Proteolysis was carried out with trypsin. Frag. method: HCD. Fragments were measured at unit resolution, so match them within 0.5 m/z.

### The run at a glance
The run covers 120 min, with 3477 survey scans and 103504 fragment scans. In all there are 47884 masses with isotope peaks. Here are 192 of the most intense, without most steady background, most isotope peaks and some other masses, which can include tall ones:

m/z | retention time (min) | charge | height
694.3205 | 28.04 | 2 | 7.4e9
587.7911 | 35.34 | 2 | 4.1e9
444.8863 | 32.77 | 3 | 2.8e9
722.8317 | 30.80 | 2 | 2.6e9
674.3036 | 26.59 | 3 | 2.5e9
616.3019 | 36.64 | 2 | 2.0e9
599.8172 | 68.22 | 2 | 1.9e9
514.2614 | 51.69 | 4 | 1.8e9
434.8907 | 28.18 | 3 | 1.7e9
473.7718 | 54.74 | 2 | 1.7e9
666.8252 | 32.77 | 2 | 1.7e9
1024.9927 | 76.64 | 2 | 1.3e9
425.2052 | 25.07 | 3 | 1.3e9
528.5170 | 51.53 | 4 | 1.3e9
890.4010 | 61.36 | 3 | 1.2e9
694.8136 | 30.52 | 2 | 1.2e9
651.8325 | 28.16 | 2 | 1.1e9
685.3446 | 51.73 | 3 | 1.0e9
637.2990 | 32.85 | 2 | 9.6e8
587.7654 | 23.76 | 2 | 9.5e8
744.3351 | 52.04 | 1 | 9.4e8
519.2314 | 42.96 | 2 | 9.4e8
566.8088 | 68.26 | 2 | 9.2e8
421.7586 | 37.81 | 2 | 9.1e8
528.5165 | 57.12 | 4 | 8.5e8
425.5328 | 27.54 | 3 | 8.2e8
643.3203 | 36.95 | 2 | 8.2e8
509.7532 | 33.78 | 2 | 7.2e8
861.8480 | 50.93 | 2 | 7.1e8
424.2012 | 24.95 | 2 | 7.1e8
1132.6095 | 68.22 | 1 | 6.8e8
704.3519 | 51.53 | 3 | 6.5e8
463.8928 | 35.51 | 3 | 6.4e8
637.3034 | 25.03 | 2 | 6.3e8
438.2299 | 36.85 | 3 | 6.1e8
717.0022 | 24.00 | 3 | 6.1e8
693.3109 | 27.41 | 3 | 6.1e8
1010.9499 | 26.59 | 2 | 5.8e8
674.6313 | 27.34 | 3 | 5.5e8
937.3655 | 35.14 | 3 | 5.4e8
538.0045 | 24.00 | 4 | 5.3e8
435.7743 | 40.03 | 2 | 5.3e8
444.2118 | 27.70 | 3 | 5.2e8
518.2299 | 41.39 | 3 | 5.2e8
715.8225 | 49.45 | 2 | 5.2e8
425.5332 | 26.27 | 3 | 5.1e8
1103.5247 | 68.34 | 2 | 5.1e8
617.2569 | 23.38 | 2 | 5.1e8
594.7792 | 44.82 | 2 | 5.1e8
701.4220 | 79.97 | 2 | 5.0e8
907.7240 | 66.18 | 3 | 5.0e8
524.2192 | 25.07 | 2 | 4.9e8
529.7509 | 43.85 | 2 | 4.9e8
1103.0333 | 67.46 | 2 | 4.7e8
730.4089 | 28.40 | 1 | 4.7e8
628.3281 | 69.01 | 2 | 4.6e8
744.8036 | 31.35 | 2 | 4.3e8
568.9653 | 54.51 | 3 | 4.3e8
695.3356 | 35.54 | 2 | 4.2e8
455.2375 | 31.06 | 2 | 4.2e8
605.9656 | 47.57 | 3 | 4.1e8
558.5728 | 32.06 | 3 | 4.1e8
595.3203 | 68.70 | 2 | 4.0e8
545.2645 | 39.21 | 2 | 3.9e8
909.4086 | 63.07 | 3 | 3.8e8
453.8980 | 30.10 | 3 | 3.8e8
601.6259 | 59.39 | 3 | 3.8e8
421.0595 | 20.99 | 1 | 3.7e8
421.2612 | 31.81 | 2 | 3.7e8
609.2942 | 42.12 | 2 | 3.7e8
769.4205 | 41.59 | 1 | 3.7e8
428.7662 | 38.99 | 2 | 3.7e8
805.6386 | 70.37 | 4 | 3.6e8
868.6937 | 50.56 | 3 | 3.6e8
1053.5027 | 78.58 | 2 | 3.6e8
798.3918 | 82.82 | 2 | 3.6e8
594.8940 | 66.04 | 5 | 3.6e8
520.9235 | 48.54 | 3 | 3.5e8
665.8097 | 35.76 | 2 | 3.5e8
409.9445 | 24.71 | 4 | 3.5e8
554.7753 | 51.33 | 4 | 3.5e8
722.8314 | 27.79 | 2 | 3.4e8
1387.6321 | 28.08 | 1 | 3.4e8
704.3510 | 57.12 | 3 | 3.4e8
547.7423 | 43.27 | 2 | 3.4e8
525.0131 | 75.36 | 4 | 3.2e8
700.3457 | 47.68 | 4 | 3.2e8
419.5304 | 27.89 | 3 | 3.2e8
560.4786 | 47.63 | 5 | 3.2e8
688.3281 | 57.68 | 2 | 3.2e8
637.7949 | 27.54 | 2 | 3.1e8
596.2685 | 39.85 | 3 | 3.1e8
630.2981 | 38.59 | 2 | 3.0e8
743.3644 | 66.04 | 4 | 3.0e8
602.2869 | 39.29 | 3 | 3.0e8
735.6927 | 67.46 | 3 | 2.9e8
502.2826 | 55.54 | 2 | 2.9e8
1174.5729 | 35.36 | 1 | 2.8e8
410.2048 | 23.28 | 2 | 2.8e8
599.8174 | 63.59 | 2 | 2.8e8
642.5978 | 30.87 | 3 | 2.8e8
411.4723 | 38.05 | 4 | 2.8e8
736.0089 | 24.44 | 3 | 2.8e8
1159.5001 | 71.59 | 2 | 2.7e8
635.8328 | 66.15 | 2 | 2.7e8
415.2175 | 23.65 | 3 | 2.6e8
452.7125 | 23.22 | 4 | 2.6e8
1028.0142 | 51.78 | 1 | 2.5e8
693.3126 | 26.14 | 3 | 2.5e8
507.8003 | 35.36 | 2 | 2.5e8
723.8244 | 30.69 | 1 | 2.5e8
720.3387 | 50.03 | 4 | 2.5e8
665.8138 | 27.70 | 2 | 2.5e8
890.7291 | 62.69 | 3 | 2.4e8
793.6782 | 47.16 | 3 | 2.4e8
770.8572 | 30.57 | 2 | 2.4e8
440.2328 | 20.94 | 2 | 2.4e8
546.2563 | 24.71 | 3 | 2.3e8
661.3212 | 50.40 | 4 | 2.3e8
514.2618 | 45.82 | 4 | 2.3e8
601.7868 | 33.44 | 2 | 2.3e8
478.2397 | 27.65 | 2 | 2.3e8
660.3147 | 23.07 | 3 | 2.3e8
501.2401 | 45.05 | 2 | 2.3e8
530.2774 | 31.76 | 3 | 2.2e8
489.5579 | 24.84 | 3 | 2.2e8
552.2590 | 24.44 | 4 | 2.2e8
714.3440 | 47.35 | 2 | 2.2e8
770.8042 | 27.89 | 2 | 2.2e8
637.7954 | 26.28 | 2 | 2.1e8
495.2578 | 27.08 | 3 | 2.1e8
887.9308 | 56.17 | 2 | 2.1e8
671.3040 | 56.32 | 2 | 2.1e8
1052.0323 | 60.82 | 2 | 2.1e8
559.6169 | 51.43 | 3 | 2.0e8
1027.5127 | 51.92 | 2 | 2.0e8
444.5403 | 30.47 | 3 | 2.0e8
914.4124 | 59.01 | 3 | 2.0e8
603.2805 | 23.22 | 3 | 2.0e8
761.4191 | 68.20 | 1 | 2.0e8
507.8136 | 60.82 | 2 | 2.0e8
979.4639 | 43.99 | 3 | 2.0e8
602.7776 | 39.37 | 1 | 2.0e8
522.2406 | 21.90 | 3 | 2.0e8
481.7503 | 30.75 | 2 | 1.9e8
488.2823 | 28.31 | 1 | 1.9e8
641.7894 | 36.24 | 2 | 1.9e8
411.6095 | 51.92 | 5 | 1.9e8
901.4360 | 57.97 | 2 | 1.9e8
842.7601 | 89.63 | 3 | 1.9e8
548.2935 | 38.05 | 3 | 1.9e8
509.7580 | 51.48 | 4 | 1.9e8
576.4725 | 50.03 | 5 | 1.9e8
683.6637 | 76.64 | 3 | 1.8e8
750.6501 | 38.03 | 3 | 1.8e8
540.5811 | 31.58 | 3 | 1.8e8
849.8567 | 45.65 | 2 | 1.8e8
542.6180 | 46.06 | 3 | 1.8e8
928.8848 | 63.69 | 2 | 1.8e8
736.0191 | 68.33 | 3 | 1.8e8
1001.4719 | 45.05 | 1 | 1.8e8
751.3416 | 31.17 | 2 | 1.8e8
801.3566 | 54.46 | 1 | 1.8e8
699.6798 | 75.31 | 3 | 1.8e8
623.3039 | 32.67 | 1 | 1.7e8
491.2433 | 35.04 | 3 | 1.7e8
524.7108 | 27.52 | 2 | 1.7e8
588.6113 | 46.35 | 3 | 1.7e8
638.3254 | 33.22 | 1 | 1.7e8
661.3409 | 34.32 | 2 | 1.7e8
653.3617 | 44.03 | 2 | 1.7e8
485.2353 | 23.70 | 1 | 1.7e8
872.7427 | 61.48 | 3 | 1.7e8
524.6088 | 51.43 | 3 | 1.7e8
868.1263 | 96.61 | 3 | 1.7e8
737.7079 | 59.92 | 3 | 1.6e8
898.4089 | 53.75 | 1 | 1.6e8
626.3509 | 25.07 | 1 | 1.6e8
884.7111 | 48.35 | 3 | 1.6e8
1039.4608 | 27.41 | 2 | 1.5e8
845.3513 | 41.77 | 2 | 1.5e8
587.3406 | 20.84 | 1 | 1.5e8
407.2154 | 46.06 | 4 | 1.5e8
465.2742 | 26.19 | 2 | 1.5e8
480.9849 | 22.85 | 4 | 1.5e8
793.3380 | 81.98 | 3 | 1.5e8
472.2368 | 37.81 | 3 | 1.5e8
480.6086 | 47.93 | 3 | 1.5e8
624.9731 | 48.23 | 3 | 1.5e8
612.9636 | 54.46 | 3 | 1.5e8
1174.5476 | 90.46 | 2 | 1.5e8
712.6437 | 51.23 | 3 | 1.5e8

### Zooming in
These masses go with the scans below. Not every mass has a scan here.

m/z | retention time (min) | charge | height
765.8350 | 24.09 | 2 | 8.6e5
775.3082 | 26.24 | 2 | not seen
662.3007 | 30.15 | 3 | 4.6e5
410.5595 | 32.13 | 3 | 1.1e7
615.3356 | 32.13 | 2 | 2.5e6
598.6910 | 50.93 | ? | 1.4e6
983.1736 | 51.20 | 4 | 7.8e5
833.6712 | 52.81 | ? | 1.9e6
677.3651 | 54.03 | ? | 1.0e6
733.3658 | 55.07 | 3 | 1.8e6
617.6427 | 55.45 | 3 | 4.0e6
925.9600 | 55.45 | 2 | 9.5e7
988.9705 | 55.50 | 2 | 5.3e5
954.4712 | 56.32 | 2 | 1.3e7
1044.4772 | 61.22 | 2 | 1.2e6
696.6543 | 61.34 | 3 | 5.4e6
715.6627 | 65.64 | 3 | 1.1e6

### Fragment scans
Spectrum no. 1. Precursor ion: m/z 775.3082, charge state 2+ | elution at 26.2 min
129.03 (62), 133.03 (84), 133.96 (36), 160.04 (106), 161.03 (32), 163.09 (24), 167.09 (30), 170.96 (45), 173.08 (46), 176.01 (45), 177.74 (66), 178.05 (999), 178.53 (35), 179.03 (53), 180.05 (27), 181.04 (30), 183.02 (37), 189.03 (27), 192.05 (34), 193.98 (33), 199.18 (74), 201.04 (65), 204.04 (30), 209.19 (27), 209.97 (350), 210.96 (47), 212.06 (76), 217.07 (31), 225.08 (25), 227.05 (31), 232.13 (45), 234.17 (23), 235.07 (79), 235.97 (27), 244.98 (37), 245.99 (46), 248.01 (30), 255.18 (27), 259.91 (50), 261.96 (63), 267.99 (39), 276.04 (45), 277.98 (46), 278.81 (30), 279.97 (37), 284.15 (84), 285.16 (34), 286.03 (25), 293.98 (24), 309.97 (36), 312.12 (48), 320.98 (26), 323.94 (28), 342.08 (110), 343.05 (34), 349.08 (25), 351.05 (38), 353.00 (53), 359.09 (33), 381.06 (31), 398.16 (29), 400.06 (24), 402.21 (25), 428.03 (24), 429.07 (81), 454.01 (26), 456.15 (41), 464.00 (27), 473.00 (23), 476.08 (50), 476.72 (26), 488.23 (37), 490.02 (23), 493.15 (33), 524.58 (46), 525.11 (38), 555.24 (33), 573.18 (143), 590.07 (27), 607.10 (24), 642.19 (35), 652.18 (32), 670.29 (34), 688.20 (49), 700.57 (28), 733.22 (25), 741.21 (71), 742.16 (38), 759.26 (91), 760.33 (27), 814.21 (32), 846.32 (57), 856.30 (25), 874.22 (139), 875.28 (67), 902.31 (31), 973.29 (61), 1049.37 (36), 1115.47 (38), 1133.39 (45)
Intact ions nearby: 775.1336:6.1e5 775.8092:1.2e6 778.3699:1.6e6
Peak annotations: 133.96 (y1 +D); 342.08 (y3 +HA); 429.07 (y4 +S); 573.18 (y6 +GS); 688.20 (y7 +D); 759.26 (y8 +A); 874.22 (y9 +D); 973.29 (y10 +V); 1133.39 (y11 +C[Carbamidomethyl]); 201.04 (b2 +LS); 741.21 (y8-H2O); 856.30 (y9-H2O); 183.02 (b2-H2O); 284.15 (b3-H2O); 173.08 (a2); 742.16 (y8-H2O isotope); 760.33 (y8 isotope); 875.28 (y9 isotope)
Matches:
1. LSTDC[Carbamidomethyl]VDADGSSHAD - 0.99

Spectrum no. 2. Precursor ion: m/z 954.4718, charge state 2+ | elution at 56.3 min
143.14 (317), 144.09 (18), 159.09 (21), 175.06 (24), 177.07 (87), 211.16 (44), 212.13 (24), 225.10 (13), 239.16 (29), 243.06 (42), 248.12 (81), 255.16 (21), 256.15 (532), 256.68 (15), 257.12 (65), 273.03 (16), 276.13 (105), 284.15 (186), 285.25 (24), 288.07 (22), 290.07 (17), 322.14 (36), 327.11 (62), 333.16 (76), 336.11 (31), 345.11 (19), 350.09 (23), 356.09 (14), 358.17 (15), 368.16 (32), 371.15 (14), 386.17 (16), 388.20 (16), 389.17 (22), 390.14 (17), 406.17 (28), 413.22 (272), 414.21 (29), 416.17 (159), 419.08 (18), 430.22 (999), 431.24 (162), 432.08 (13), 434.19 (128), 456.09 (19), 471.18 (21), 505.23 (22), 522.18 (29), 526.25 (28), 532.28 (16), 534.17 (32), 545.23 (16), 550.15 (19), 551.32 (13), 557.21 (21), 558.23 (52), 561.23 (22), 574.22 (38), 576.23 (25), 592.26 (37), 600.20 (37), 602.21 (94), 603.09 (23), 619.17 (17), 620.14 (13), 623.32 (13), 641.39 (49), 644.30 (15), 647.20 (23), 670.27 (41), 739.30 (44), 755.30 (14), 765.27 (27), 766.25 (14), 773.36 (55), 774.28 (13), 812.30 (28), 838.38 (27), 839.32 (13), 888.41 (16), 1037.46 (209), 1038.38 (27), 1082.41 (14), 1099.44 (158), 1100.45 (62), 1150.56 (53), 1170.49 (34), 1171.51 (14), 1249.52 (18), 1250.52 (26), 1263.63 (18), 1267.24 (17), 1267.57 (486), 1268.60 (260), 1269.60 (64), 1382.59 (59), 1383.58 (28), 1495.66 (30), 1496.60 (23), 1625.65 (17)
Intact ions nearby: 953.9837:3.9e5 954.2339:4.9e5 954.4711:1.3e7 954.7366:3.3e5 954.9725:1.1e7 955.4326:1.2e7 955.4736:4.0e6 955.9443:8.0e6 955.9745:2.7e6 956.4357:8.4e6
Peak annotations: 175.06 (y1 +R); 276.13 (y2 +T); 333.16 (y3 +G); 430.22 (y4 +P); 545.23 (y5 +D); 644.30 (y6 +V); 773.36 (y7 +E); 1099.44 (y10 +PND); 1170.49 (y11 +A); 1267.57 (y12 +P); 1382.59 (y13 +D); 1495.66 (y14 +L); 284.15 (b2 +[Carbamidomethyl]-LL); 413.22 (b3 +E); 526.25 (b4 +L); 641.39 (b5 +D); 1250.52 (y12-NH3); 143.14 (a1); 256.15 (a2); 414.21 (b3 isotope); 431.24 (y4 isotope); 774.28 (y7 isotope); 1100.45 (y10 isotope); 1171.51 (y11 isotope); 1268.60 (y12 isotope); 1383.58 (y13 isotope); 1496.60 (y14 isotope)
Matches:
1. [Carbamidomethyl]-LLELDPAPNDEVDPGTR - 0.75

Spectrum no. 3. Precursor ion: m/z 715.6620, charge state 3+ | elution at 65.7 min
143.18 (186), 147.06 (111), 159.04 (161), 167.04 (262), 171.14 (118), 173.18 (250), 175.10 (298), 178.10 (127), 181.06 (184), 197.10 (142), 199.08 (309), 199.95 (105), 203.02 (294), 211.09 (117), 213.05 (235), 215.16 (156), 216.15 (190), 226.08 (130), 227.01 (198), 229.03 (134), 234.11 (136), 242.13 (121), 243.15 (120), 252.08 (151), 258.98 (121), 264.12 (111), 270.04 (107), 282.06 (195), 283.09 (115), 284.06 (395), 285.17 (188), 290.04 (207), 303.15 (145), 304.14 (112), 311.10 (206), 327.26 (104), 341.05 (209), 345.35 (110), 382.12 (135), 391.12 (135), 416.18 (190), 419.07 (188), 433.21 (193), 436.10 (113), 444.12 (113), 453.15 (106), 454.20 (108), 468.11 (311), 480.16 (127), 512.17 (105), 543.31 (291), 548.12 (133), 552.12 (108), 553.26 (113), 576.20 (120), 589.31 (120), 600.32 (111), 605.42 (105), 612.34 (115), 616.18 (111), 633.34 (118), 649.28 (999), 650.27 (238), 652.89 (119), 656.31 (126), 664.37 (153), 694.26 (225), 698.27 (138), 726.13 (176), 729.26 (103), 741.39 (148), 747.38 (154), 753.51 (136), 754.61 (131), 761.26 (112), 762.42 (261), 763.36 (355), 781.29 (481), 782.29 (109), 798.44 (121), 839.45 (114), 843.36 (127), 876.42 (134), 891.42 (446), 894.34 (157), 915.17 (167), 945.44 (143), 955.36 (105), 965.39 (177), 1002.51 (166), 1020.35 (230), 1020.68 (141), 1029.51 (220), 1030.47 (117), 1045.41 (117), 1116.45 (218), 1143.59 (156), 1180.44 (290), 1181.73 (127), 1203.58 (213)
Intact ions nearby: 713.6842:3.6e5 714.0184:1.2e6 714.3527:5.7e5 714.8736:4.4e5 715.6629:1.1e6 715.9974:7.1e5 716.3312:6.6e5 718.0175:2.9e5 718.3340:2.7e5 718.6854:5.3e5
Peak annotations: 175.10 (y1 +R); 290.04 (y2 +D); 453.15 (y3 +Y); 649.28 (y5 +PV); 762.42 (y6 +L); 891.42 (y7 +E); 1180.44 (y9 +C[Carbamidomethyl]E); 839.45 (y14++); 282.06 (b2 +[Carbamidomethyl]-HS); 468.11 (b3 +W); 694.26 (b5 +PE); 781.29 (b6 +S); 391.12 (b6++); 894.34 (b7 +L); 965.39 (b8 +A); 436.10 (y3-NH3); 264.12 (b2-H2O); 763.36 (b6-H2O); 167.04 (a1); 159.04 (imm(W)); 650.27 (y5 isotope); 782.29 (b6 isotope)
Matches:
1. [Carbamidomethyl]-HSWPESLAC[Carbamidomethyl]EELPVYDR - 0.50
2. H[Carbamidomethyl]SWPESLAC[Carbamidomethyl]EELPVYDR - 0.25

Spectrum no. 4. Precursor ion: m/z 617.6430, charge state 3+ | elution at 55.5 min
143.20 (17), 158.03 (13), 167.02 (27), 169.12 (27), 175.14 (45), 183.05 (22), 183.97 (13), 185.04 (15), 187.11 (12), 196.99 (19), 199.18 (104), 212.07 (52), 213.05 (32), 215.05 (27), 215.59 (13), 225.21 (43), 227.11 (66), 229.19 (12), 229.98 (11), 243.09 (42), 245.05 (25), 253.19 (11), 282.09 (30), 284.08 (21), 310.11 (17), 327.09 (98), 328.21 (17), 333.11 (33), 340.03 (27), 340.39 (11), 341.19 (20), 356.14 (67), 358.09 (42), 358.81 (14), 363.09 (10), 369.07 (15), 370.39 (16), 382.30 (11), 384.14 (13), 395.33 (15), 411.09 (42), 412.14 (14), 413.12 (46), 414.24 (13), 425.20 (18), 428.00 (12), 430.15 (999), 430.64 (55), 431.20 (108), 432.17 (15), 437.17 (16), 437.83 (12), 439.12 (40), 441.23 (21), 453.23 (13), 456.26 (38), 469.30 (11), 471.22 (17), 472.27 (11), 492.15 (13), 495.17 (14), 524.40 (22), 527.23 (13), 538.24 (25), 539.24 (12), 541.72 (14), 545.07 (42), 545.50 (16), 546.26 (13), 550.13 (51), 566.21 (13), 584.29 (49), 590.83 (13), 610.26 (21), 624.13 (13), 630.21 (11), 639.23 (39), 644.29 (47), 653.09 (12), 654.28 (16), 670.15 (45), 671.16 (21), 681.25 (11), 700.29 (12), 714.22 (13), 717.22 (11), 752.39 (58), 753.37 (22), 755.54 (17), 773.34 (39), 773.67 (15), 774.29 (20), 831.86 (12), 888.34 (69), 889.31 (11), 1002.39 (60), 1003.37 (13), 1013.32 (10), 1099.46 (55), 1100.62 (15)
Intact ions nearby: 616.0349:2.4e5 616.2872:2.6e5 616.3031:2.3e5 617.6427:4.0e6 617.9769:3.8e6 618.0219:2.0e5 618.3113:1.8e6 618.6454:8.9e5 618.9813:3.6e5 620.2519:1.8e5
Peak annotations: 175.14 (y1 +R); 333.11 (y3 +GT); 167.02 (y3++); 430.15 (y4 +P); 644.29 (y6 +VD); 773.34 (y7 +E); 888.34 (y8 +D); 1002.39 (y9 +N); 1099.46 (y10 +P); 550.13 (y10++); 227.11 (b2 +LL); 356.14 (b3 +E); 584.29 (b5 +LD); 752.39 (b7 +PA); 199.18 (a2); 441.23 (a4); 753.37 (b7 isotope); 889.31 (y8 isotope); 1003.37 (y9 isotope); 1100.62 (y10 isotope)
Matches:
1. LLELDPAPNDEVDPGTR - 0.99

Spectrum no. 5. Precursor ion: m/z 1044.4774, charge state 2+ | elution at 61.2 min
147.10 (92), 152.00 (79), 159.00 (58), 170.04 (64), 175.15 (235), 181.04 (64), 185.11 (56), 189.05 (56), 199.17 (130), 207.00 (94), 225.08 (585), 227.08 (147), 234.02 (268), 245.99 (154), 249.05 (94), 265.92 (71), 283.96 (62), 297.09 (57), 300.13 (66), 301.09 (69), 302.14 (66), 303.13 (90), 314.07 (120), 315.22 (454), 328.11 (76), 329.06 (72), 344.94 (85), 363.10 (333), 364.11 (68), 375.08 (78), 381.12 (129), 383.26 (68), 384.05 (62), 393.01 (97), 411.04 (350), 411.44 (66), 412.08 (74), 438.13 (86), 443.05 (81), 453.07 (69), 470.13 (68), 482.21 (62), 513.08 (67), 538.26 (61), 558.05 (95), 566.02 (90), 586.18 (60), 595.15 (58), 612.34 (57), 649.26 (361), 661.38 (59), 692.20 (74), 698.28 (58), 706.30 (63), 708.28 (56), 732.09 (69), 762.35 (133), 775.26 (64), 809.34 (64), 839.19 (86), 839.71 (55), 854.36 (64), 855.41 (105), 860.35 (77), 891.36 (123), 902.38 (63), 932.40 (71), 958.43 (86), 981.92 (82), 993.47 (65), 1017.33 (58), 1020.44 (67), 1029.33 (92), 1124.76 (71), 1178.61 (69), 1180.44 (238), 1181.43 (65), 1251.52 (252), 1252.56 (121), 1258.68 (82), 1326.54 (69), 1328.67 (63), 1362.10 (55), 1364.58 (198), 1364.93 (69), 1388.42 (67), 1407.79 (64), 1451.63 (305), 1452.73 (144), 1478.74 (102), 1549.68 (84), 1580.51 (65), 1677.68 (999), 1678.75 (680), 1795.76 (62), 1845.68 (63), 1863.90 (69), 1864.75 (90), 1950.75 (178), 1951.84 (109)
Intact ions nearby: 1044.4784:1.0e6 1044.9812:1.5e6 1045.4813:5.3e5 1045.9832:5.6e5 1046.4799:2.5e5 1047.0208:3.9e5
Peak annotations: 175.15 (y1 +R); 453.07 (y3 +YD); 649.26 (y5 +PV); 762.35 (y6 +L); 891.36 (y7 +E); 1020.44 (y8 +E); 1180.44 (y9 +C[Carbamidomethyl]); 1251.52 (y10 +A); 1364.58 (y11 +L); 1451.63 (y12 +S); 1677.68 (y14 +PE); 839.19 (y14++); 1863.90 (y15 +W); 932.40 (y15++); 1950.75 (y16 +S); 225.08 (b2 +HS); 411.04 (b3 +W); 1326.54 (b11); 207.00 (b2-H2O); 393.01 (b3-H2O); 706.30 (b6-H2O); 383.26 (a3); 809.34 (a7); 159.00 (imm(W)); 1181.43 (y9 isotope); 1252.56 (y10 isotope); 1452.73 (y12 isotope); 1678.75 (y14 isotope); 1864.75 (y15 isotope); 1951.84 (y16 isotope)
Matches:
1. HSWPESLAC[Carbamidomethyl]EELPVYDR - 0.99

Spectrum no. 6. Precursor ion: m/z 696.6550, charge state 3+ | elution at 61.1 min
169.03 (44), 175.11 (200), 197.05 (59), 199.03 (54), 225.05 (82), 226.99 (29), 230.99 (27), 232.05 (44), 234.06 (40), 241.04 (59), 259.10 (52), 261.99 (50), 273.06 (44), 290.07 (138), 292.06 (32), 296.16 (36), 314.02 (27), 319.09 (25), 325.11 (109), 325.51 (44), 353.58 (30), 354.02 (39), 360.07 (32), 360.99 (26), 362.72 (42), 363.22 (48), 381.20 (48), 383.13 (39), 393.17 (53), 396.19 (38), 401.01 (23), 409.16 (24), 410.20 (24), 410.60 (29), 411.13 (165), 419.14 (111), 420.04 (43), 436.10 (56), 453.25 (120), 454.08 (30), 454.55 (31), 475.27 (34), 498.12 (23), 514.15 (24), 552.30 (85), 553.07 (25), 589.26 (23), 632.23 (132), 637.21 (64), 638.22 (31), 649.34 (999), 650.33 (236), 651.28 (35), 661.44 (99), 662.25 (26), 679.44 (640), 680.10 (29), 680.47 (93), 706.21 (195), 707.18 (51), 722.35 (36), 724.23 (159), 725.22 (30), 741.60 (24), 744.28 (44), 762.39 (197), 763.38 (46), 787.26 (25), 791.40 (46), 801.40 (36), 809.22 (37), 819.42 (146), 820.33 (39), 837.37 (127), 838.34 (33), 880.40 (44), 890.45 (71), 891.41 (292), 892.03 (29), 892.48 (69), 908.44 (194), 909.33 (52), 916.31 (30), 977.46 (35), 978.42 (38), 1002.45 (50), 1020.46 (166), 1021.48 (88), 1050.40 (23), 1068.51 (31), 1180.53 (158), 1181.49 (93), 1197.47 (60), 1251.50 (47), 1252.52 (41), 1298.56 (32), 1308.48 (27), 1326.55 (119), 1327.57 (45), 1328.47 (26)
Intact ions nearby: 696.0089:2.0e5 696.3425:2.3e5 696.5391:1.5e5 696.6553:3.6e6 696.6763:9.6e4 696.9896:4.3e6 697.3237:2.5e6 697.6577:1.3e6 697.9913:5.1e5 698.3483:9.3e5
Same neutral mass as scan 5, at another charge and at about the same time. The peaks in common include that scan's y1, y3, y5, y6, y7, y8, y9 and y10.
Peak annotations: 175.11 (y1 +R); 290.07 (y2 +D); 453.25 (y3 +Y); 552.30 (y4 +V); 649.34 (y5 +P); 325.11 (y5++); 762.39 (y6 +L); 891.41 (y7 +E); 1020.46 (y8 +E); 1180.53 (y9 +C[Carbamidomethyl]); 1251.50 (y10 +A); 225.05 (b2 +HS); 411.13 (b3 +W); 637.21 (b5 +PE); 724.23 (b6 +S); 837.37 (b7 +L); 419.14 (b7++); 908.44 (b8 +A); 1068.51 (b9 +C[Carbamidomethyl]); 1197.47 (b10 +E); 1326.55 (b11 +E); 273.06 (y2-NH3); 632.23 (y5-NH3); 393.17 (b3-H2O); 706.21 (b6-H2O); 819.42 (b7-H2O); 1050.40 (b9-H2O); 1308.48 (b11-H2O); 197.05 (a2); 383.13 (a3); 454.08 (y3 isotope); 638.22 (b5 isotope); 650.33 (y5 isotope); 707.18 (b6-H2O isotope); 725.22 (b6 isotope); 763.38 (y6 isotope); 820.33 (b7-H2O isotope); 838.34 (b7 isotope); 909.33 (b8 isotope); 1021.48 (y8 isotope); 1181.49 (y9 isotope); 1252.52 (y10 isotope); 1327.57 (b11 isotope)
Matches:
1. HSWPESLAC[Carbamidomethyl]EELPVYDR - 0.99

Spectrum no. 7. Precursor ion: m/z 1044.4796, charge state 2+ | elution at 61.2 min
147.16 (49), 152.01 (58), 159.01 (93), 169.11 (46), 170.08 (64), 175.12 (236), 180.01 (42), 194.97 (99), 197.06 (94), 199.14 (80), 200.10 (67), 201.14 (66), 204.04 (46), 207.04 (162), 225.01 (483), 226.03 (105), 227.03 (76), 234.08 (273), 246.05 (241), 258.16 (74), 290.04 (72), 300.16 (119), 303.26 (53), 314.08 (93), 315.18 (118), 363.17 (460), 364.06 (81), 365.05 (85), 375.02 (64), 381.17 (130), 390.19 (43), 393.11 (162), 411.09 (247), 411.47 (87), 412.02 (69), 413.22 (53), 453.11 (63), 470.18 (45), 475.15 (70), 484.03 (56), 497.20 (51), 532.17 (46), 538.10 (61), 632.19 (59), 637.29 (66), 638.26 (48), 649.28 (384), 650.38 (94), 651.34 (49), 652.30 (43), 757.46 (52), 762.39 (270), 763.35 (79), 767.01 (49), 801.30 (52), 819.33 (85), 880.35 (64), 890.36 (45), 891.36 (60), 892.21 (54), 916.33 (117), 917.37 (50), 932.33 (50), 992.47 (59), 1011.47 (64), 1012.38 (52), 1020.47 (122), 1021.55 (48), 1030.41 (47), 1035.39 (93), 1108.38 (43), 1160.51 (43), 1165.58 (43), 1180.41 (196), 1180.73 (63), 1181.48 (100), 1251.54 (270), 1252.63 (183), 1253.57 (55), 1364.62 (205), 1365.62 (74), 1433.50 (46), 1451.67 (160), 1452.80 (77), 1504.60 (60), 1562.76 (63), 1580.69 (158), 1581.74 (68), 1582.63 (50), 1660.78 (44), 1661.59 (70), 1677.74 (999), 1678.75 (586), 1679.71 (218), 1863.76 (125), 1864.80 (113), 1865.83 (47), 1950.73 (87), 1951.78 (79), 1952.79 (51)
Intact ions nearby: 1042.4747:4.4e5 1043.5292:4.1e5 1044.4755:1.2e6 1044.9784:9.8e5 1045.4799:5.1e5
The same neutral mass as scan 6, at another charge and at about the same time. Recurring here: scan 6's y1, y2, y3, y5, y6, y8, y9 and y10.
Peak annotations: 175.12 (y1 +R); 290.04 (y2 +D); 453.11 (y3 +Y); 649.28 (y5 +PV); 762.39 (y6 +L); 1020.47 (y8 +EE); 1180.41 (y9 +C[Carbamidomethyl]); 1251.54 (y10 +A); 1364.62 (y11 +L); 1451.67 (y12 +S); 1580.69 (y13 +E); 1677.74 (y14 +P); 1863.76 (y15 +W); 932.33 (y15++); 1950.73 (y16 +S); 225.01 (b2 +HS); 411.09 (b3 +W); 637.29 (b5 +PE); 632.19 (y5-NH3); 1562.76 (y13-H2O); 1660.78 (y14-NH3); 207.04 (b2-H2O); 393.11 (b3-H2O); 819.33 (b7-H2O); 890.36 (b8-H2O); 197.06 (a2); 880.35 (a8); 1035.39 (precursor-H2O++); 159.01 (imm(W)); 650.38 (y5 isotope); 763.35 (y6 isotope); 1021.55 (y8 isotope); 1252.63 (y10 isotope); 1365.62 (y11 isotope); 1452.80 (y12 isotope); 1581.74 (y13 isotope); 1678.75 (y14 isotope); 1864.80 (y15 isotope); 1951.78 (y16 isotope)
Matches:
1. HSWPESLAC[Carbamidomethyl]EELPVYDR - 0.99

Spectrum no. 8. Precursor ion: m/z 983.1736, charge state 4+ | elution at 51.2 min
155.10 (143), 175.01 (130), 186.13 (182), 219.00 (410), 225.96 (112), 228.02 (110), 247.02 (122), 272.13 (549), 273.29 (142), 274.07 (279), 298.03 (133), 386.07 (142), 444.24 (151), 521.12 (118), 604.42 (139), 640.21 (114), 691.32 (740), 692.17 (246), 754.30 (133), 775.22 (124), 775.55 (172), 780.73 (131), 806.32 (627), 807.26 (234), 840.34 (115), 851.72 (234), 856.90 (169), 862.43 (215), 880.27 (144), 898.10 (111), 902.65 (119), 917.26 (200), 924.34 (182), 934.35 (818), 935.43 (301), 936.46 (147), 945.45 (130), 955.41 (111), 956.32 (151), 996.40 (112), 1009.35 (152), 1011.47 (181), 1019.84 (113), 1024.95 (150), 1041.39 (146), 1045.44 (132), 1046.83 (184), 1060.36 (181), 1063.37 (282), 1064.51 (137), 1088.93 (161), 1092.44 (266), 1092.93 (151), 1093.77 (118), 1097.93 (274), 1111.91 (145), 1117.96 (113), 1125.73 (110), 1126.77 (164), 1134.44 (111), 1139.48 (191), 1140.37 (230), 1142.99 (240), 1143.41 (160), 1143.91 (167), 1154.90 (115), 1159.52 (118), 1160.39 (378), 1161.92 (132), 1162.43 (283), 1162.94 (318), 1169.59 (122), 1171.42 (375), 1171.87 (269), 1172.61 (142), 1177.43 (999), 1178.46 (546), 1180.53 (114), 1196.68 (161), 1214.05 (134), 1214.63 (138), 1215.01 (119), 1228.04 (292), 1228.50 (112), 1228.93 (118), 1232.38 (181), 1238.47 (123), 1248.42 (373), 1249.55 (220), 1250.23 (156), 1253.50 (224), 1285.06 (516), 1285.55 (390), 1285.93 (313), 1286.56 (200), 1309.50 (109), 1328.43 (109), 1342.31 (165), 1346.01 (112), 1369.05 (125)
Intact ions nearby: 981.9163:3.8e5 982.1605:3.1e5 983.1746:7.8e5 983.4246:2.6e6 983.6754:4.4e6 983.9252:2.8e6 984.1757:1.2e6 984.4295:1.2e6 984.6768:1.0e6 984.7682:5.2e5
Peak annotations: 175.01 (y1 +R); 272.13 (y2 +P); 444.24 (y4 +TA); 691.32 (y6 +SC[Carbamidomethyl]); 806.32 (y7 +D); 934.35 (y8 +Q); 1063.37 (y9 +E); 1177.43 (y10 +N); 1248.42 (y11 +A); 247.02 (b2 +M[Oxidation]V); 1092.44 (b17++); 1171.42 (b19++ +TG); 1228.04 (b20++ +I); 1285.06 (b21++ +N); 1160.39 (y10-NH3); 775.22 (b6-NH3); 219.00 (a2); 924.34 (a7); 1142.99 (b18++ or y29+++); 692.17 (y6 isotope); 807.26 (y7 isotope); 935.43 (y8 isotope); 1064.51 (y9 isotope); 1178.46 (y10 isotope); 1249.55 (y11 isotope)
Matches:
1. M[Oxidation]VQEQC[Carbamidomethyl]C[Carbamidomethyl]HNQLEELHC[Carbamidomethyl]ATGINLANEQDSC[Carbamidomethyl]TAPR - 0.98

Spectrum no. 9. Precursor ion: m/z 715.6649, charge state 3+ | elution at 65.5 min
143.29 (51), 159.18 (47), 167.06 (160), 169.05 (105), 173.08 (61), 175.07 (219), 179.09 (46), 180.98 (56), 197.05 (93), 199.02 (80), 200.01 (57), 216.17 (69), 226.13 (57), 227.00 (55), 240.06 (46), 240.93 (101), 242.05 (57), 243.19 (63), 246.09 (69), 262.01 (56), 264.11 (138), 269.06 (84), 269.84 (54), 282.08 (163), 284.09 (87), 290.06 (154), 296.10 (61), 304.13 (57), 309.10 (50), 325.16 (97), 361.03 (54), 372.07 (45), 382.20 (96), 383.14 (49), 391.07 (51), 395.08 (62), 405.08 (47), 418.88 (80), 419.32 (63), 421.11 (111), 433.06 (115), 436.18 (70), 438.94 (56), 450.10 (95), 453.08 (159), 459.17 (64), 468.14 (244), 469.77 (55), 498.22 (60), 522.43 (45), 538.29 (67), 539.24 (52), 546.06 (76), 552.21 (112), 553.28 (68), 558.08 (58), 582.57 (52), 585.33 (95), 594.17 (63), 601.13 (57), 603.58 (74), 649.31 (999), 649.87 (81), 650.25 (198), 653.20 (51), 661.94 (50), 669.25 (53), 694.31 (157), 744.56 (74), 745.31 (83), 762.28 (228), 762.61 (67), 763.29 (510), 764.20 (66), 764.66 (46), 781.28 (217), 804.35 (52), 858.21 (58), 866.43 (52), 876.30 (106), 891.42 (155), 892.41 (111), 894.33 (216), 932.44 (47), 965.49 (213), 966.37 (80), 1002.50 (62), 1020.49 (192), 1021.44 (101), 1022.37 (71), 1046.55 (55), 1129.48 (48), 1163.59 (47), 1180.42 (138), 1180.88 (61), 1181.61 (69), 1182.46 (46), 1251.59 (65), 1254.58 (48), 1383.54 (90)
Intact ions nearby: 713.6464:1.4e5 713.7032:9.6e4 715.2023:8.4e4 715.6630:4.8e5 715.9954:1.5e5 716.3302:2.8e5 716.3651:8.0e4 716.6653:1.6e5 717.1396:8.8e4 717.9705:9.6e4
Peak annotations: 175.07 (y1 +R); 290.06 (y2 +D); 453.08 (y3 +Y); 552.21 (y4 +V); 649.31 (y5 +P); 325.16 (y5++); 762.28 (y6 +L); 891.42 (y7 +E); 1020.49 (y8 +E); 1180.42 (y9 +C[Carbamidomethyl]); 1251.59 (y10 +A); 932.44 (y15++); 282.08 (b2 +H[Carbamidomethyl]S); 468.14 (b3 +W); 694.31 (b5 +PE); 781.28 (b6 +S); 391.07 (b6++); 894.33 (b7 +L); 965.49 (b8 +A); 1254.58 (b10 +C[Carbamidomethyl]E); 1383.54 (b11 +E); 436.18 (y3-NH3); 745.31 (y6-NH3); 264.11 (b2-H2O); 450.10 (b3-H2O); 763.29 (b6-H2O); 876.30 (b7-H2O); 167.06 (a1); 382.20 (y6++ or b6-H2O++); 159.18 (imm(W)); 764.20 (b6-H2O isotope); 892.41 (y7 isotope); 966.37 (b8 isotope); 1021.44 (y8 isotope)
Matches:
1. H[Carbamidomethyl]SWPESLAC[Carbamidomethyl]EELPVYDR - 0.40
2. [Carbamidomethyl]-HSWPESLAC[Carbamidomethyl]EELPVYDR - 0.30

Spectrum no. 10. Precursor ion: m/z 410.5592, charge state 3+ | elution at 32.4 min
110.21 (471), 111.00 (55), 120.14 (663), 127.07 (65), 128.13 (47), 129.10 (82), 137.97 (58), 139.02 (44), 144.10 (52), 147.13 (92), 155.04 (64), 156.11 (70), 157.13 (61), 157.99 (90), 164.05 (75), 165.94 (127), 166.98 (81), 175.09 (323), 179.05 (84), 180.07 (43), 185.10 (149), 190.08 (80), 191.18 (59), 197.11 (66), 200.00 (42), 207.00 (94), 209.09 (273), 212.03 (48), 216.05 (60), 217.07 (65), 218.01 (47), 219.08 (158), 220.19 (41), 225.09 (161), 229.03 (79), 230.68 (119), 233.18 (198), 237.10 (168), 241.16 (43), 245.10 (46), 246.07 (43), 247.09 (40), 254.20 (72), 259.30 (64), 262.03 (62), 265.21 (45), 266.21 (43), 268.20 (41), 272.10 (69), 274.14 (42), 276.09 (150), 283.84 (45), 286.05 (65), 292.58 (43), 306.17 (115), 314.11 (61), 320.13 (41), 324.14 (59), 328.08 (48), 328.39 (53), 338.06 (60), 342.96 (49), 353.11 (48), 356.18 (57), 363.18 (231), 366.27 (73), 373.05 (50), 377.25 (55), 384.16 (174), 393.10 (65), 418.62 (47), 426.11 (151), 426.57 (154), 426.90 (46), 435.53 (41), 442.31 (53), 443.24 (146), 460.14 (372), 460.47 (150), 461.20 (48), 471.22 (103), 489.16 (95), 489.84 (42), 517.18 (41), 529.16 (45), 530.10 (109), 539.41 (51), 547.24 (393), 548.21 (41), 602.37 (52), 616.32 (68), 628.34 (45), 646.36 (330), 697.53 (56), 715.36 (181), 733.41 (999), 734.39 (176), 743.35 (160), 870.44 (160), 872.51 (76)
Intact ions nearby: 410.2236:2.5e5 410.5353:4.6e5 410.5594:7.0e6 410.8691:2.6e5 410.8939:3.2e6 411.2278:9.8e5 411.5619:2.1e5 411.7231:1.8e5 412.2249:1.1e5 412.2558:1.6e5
Peak annotations: 175.09 (y1 +R); 276.09 (y2 +T); 363.18 (y3 +S); 460.14 (y4 +P); 230.68 (y4++); 547.24 (y5 +S); 274.14 (y5++); 646.36 (y6 +V); 733.41 (y7 +S); 870.44 (y8 +H); 443.24 (y4-NH3); 715.36 (y7-H2O); 233.18 (a2); 110.21 (imm(H)); 120.14 (imm(F)); 548.21 (y5 isotope); 734.39 (y7 isotope)
Matches:
1. IFVHSVSPSTR - 0.99

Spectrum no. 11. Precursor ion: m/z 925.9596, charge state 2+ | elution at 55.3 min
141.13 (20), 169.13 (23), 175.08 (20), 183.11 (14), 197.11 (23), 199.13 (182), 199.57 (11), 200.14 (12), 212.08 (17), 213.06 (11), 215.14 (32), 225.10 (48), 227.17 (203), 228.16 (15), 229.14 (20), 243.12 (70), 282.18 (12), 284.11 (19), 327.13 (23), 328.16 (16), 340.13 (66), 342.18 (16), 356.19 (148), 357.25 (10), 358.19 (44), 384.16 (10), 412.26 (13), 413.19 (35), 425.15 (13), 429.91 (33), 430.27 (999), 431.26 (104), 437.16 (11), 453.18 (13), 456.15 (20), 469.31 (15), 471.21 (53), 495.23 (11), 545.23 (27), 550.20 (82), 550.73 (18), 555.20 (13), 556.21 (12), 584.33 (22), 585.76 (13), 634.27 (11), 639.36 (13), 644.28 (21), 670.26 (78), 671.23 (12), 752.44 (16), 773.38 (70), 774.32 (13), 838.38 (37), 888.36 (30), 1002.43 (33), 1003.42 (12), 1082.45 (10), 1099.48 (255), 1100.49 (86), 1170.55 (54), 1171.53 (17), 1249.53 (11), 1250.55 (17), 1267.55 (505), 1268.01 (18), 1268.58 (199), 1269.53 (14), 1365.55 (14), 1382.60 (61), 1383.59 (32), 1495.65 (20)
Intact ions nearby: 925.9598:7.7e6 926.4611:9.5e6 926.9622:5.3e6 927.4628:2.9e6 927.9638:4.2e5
Same neutral mass as scan 4, at another charge and at about the same time. Recurring here: that scan's y1, y4, y6, y7, y8, y9, y10 and y10++.
Peak annotations: 175.08 (y1 +R); 430.27 (y4 +PGT); 545.23 (y5 +D); 644.28 (y6 +V); 773.38 (y7 +E); 888.36 (y8 +D); 1002.43 (y9 +N); 1099.48 (y10 +P); 550.20 (y10++); 1170.55 (y11 +A); 1267.55 (y12 +P); 1382.60 (y13 +D); 227.17 (b2 +LL); 356.19 (b3 +E); 584.33 (b5 +LD); 413.19 (y4-NH3); 199.13 (a2); 357.25 (b3 isotope); 431.26 (y4 isotope); 774.32 (y7 isotope); 1003.42 (y9 isotope); 1100.49 (y10 isotope); 1171.53 (y11 isotope); 1383.59 (y13 isotope)
Matches:
1. LLELDPAPNDEVDPGTR - 0.99

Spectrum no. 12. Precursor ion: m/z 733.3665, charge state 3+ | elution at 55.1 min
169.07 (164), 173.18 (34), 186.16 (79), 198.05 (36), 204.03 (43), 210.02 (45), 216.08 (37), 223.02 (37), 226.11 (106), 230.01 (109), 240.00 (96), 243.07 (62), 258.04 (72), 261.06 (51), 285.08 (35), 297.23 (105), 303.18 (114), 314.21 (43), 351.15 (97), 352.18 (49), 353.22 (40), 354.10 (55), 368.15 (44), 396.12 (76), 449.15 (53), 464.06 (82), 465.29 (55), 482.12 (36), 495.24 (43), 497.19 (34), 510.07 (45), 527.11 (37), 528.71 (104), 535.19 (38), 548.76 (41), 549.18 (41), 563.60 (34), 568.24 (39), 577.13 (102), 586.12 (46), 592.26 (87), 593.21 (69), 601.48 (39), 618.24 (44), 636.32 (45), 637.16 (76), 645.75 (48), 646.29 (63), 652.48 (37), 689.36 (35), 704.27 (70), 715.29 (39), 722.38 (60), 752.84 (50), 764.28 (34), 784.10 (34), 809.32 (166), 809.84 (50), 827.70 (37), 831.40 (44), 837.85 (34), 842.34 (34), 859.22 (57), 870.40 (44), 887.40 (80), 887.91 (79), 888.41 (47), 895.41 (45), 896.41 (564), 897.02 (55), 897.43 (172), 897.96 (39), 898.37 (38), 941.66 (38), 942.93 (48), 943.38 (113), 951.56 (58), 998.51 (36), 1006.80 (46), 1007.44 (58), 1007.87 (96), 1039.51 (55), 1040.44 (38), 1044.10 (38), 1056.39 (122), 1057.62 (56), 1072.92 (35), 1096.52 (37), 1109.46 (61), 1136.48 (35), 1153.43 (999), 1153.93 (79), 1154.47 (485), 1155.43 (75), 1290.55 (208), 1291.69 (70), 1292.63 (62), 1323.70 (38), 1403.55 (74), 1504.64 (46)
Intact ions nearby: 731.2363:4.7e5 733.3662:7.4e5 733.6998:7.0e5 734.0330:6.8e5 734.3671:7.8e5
Peak annotations: 549.18 (y4); 636.32 (y5 +S); 896.41 (y7 +PY); 1056.39 (y8 +C[Carbamidomethyl]); 528.71 (y8++); 1153.43 (y9 +P); 577.13 (y9++); 1290.55 (y10 +H); 645.75 (y10++); 1403.55 (y11 +L); 1504.64 (y12 +T); 752.84 (y12++); 809.32 (y13++ +L); 887.40 (y15++ +GV); 592.26 (y15+++); 951.56 (y16++ +Q); 169.07 (b2 +AP); 297.23 (b3 +Q); 482.12 (b5 +QG); 618.24 (y5-H2O); 1291.69 (y10 isotope)
Matches:
1. APQQGVLTLHPC[Carbamidomethyl]PYSTLC[Carbamidomethyl]R - 0.99

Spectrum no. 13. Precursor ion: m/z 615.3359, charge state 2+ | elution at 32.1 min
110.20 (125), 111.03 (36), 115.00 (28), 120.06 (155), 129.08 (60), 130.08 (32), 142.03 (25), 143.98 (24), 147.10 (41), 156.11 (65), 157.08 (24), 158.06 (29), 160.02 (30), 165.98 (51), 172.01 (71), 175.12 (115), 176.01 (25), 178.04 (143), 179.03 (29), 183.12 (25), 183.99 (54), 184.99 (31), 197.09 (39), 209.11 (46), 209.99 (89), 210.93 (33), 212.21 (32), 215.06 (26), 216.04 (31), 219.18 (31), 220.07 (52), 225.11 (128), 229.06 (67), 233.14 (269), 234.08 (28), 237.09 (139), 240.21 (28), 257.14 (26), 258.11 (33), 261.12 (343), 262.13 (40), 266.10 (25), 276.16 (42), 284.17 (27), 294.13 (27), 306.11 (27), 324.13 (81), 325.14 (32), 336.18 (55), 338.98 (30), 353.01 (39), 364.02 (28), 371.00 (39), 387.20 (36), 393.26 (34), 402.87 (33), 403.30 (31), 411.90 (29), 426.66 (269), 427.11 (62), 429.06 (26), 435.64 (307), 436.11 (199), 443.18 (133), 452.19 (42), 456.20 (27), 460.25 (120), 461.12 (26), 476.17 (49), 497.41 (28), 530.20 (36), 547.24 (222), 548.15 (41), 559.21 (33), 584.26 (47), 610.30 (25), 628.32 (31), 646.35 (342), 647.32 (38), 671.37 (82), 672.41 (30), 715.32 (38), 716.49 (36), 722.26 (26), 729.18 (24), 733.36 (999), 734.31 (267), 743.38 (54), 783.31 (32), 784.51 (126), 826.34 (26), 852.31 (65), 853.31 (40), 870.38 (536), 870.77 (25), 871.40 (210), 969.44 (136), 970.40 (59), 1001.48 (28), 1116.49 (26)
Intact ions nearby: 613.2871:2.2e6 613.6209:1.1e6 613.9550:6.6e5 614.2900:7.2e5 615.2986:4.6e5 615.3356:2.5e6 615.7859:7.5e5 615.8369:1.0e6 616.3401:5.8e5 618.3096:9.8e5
Same neutral mass as scan 10, in a different charge state and at about the same time. Recurring here: scan 10's y1, y2, y4, y5, y6, y7 and y8.
Peak annotations: 175.12 (y1 +R); 276.16 (y2 +T); 460.25 (y4 +PS); 547.24 (y5 +S); 646.35 (y6 +V); 324.13 (y6++); 733.36 (y7 +S); 870.38 (y8 +H); 435.64 (y8++); 969.44 (y9 +V); 1116.49 (y10 +F); 261.12 (b2 +IF); 497.41 (b4 +VH); 584.26 (b5 +S); 158.06 (y1-NH3); 258.11 (y2-H2O); 443.18 (y4-NH3); 530.20 (y5-NH3); 628.32 (y6-H2O); 715.32 (y7-H2O); 426.66 (y8-H2O++); 233.14 (a2); 110.20 (imm(H)); 120.06 (imm(F)); 461.12 (y4 isotope); 548.15 (y5 isotope); 647.32 (y6 isotope); 734.31 (y7 isotope); 970.40 (y9 isotope)
Matches:
1. IFVHSVSPSTR - 0.99

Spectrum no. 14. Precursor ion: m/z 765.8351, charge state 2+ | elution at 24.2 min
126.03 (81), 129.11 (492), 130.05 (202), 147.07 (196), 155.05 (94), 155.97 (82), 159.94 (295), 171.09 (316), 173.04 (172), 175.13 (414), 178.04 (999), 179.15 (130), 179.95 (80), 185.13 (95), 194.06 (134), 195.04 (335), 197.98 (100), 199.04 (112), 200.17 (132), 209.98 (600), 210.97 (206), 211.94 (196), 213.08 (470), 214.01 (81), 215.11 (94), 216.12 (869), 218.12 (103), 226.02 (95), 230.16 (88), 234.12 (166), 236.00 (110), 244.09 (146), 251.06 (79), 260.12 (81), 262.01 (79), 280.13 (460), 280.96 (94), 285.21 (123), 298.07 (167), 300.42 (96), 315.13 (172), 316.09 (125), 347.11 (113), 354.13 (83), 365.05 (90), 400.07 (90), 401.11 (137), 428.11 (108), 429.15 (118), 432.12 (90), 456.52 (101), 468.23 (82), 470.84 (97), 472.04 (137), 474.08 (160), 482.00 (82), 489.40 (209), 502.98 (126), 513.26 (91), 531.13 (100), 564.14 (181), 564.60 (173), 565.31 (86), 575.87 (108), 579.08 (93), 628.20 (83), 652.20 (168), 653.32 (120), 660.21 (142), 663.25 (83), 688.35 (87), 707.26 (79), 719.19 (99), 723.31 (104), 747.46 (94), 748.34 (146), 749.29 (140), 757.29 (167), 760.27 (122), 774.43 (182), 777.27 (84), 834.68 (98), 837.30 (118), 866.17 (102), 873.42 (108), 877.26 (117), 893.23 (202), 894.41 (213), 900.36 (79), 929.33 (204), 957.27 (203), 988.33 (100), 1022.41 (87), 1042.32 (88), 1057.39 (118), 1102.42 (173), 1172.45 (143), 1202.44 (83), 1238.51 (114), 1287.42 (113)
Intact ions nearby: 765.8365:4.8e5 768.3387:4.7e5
Peak annotations: 147.07 (y1 +K); 218.12 (y2 +A); 468.23 (y4 +HL); 628.20 (y5 +C[Carbamidomethyl]); 894.41 (y7 +HE); 1057.39 (y8 +Y); 1172.45 (y9 +D); 1287.42 (y10 +D); 244.09 (b2 +[Carbamidomethyl]-SV); 474.08 (b4 +DD); 774.43 (b6 +YH); 129.11 (y1-H2O); 200.17 (y2-H2O); 226.02 (b2-H2O); 216.12 (a2)
Matches:
1. [Carbamidomethyl]-SVDDYHEC[Carbamidomethyl]HLAK - 0.35

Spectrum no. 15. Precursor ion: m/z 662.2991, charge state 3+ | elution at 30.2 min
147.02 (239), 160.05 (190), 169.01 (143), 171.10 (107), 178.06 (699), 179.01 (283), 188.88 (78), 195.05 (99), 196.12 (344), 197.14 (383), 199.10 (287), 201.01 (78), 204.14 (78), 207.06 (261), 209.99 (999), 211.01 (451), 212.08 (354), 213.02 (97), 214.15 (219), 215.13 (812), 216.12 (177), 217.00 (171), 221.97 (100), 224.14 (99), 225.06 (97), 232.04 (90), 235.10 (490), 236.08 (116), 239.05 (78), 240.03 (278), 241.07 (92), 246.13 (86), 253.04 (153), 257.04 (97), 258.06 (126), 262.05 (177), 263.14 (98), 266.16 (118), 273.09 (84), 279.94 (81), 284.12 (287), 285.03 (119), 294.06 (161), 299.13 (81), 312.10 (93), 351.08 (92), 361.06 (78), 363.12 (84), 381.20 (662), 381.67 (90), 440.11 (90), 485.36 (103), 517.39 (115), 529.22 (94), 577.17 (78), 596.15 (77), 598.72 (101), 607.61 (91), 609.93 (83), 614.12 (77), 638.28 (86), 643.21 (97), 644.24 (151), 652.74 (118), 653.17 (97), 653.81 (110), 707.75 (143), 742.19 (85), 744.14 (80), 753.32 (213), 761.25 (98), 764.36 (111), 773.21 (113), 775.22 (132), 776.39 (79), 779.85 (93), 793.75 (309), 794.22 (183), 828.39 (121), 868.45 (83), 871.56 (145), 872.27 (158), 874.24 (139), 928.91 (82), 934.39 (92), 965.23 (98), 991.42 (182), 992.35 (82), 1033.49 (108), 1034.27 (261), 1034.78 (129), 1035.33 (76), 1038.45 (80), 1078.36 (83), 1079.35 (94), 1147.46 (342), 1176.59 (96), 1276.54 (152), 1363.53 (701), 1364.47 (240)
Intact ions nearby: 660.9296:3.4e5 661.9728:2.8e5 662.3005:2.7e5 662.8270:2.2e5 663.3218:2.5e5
Peak annotations: 147.02 (y1 +K); 284.12 (y2 +H); 381.20 (y3 +P); 753.32 (y6 +PC[Carbamidomethyl]D); 868.45 (y7 +D); 577.17 (y9++ +ER); 707.75 (y11++ +C[Carbamidomethyl]T); 764.36 (y12++ +L); 872.27 (y14++ +SE); 928.91 (y15++ +L); 266.16 (y2-H2O); 638.28 (y5-H2O); 224.14 (b2-H2O); 312.10 (b3-NH3); 440.11 (b4-H2O); 793.75 (b13-H2O++); 214.15 (a2)
Matches:
1. QLSELC[Carbamidomethyl]TERDPC[Carbamidomethyl]DPHK - 0.99

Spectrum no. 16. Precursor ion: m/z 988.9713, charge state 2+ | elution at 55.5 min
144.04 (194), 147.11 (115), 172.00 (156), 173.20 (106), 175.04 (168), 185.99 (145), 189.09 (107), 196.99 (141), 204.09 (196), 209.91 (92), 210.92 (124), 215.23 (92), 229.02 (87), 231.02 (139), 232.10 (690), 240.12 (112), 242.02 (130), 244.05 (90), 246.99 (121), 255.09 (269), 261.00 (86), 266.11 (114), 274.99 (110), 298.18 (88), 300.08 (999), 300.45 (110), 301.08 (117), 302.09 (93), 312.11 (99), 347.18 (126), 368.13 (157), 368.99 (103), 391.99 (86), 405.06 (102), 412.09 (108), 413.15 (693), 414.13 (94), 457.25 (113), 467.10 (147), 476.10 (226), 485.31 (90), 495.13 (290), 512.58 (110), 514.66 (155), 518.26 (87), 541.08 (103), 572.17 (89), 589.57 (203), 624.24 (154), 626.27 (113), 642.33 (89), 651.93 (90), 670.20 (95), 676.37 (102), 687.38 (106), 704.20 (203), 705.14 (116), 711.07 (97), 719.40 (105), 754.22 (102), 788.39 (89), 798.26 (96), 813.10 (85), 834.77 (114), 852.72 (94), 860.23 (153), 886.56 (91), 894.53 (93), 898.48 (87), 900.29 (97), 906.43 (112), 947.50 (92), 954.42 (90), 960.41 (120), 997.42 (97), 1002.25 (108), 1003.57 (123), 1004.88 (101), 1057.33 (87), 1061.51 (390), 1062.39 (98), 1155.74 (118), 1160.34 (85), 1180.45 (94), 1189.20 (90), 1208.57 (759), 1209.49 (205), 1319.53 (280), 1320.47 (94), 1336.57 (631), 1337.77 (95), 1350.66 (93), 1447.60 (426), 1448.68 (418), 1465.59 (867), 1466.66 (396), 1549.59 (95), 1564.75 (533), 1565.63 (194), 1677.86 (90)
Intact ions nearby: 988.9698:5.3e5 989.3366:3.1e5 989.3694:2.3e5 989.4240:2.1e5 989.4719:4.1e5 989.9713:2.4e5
Peak annotations: 175.04 (y1 +R); 232.10 (y2 +G); 347.18 (y3 +D); 476.10 (y4 +E); 704.20 (y6 +DL); 960.41 (y8 +QQ); 1061.51 (y9 +T); 1208.57 (y10 +F); 1336.57 (y11 +Q); 1465.59 (y12 +E); 1564.75 (y13 +V); 1677.86 (y14 +L); 172.00 (b2 +[Carbamidomethyl]-GG); 300.08 (b3 +Q); 413.15 (b4 +L); 572.17 (y5-NH3); 1319.53 (y11-NH3); 1447.60 (y12-H2O); 495.13 (b5-NH3); 624.24 (b6-NH3); 898.48 (b8-H2O); 144.04 (a2); 414.13 (b4 isotope); 705.14 (y6 isotope); 1062.39 (y9 isotope); 1209.49 (y10 isotope); 1320.47 (y11-NH3 isotope); 1448.68 (y12-H2O isotope); 1466.66 (y12 isotope); 1565.63 (y13 isotope)
Matches:
1. [Carbamidomethyl]-GGQLVEQFTQQDLEDGR - 0.70

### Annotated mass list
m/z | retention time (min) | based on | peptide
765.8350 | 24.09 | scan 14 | [Carbamidomethyl]-SVDDYHEC[Carbamidomethyl]HLAK (only a guess)
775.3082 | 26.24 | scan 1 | LSTDC[Carbamidomethyl]VDADGSSHAD
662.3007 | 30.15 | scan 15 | QLSELC[Carbamidomethyl]TERDPC[Carbamidomethyl]DPHK
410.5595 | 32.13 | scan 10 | IFVHSVSPSTR
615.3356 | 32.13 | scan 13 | IFVHSVSPSTR
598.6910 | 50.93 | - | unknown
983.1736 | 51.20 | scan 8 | M[Oxidation]VQEQC[Carbamidomethyl]C[Carbamidomethyl]HNQLEELHC[Carbamidomethyl]ATGINLANEQDSC[Carbamidomethyl]TAPR
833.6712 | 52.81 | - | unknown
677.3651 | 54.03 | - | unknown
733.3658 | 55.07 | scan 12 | APQQGVLTLHPC[Carbamidomethyl]PYSTLC[Carbamidomethyl]R
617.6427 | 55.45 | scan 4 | LLELDPAPNDEVDPGTR
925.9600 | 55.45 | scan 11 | LLELDPAPNDEVDPGTR
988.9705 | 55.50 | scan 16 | [Carbamidomethyl]-GGQLVEQFTQQDLEDGR (uncertain)
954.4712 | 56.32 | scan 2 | [Carbamidomethyl]-LLELDPAPNDEVDPGTR (uncertain)
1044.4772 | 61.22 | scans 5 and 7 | HSWPESLAC[Carbamidomethyl]EELPVYDR
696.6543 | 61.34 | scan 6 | HSWPESLAC[Carbamidomethyl]EELPVYDR
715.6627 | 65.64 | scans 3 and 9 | [Carbamidomethyl]-HSWPESLAC[Carbamidomethyl]EELPVYDR (only a guess)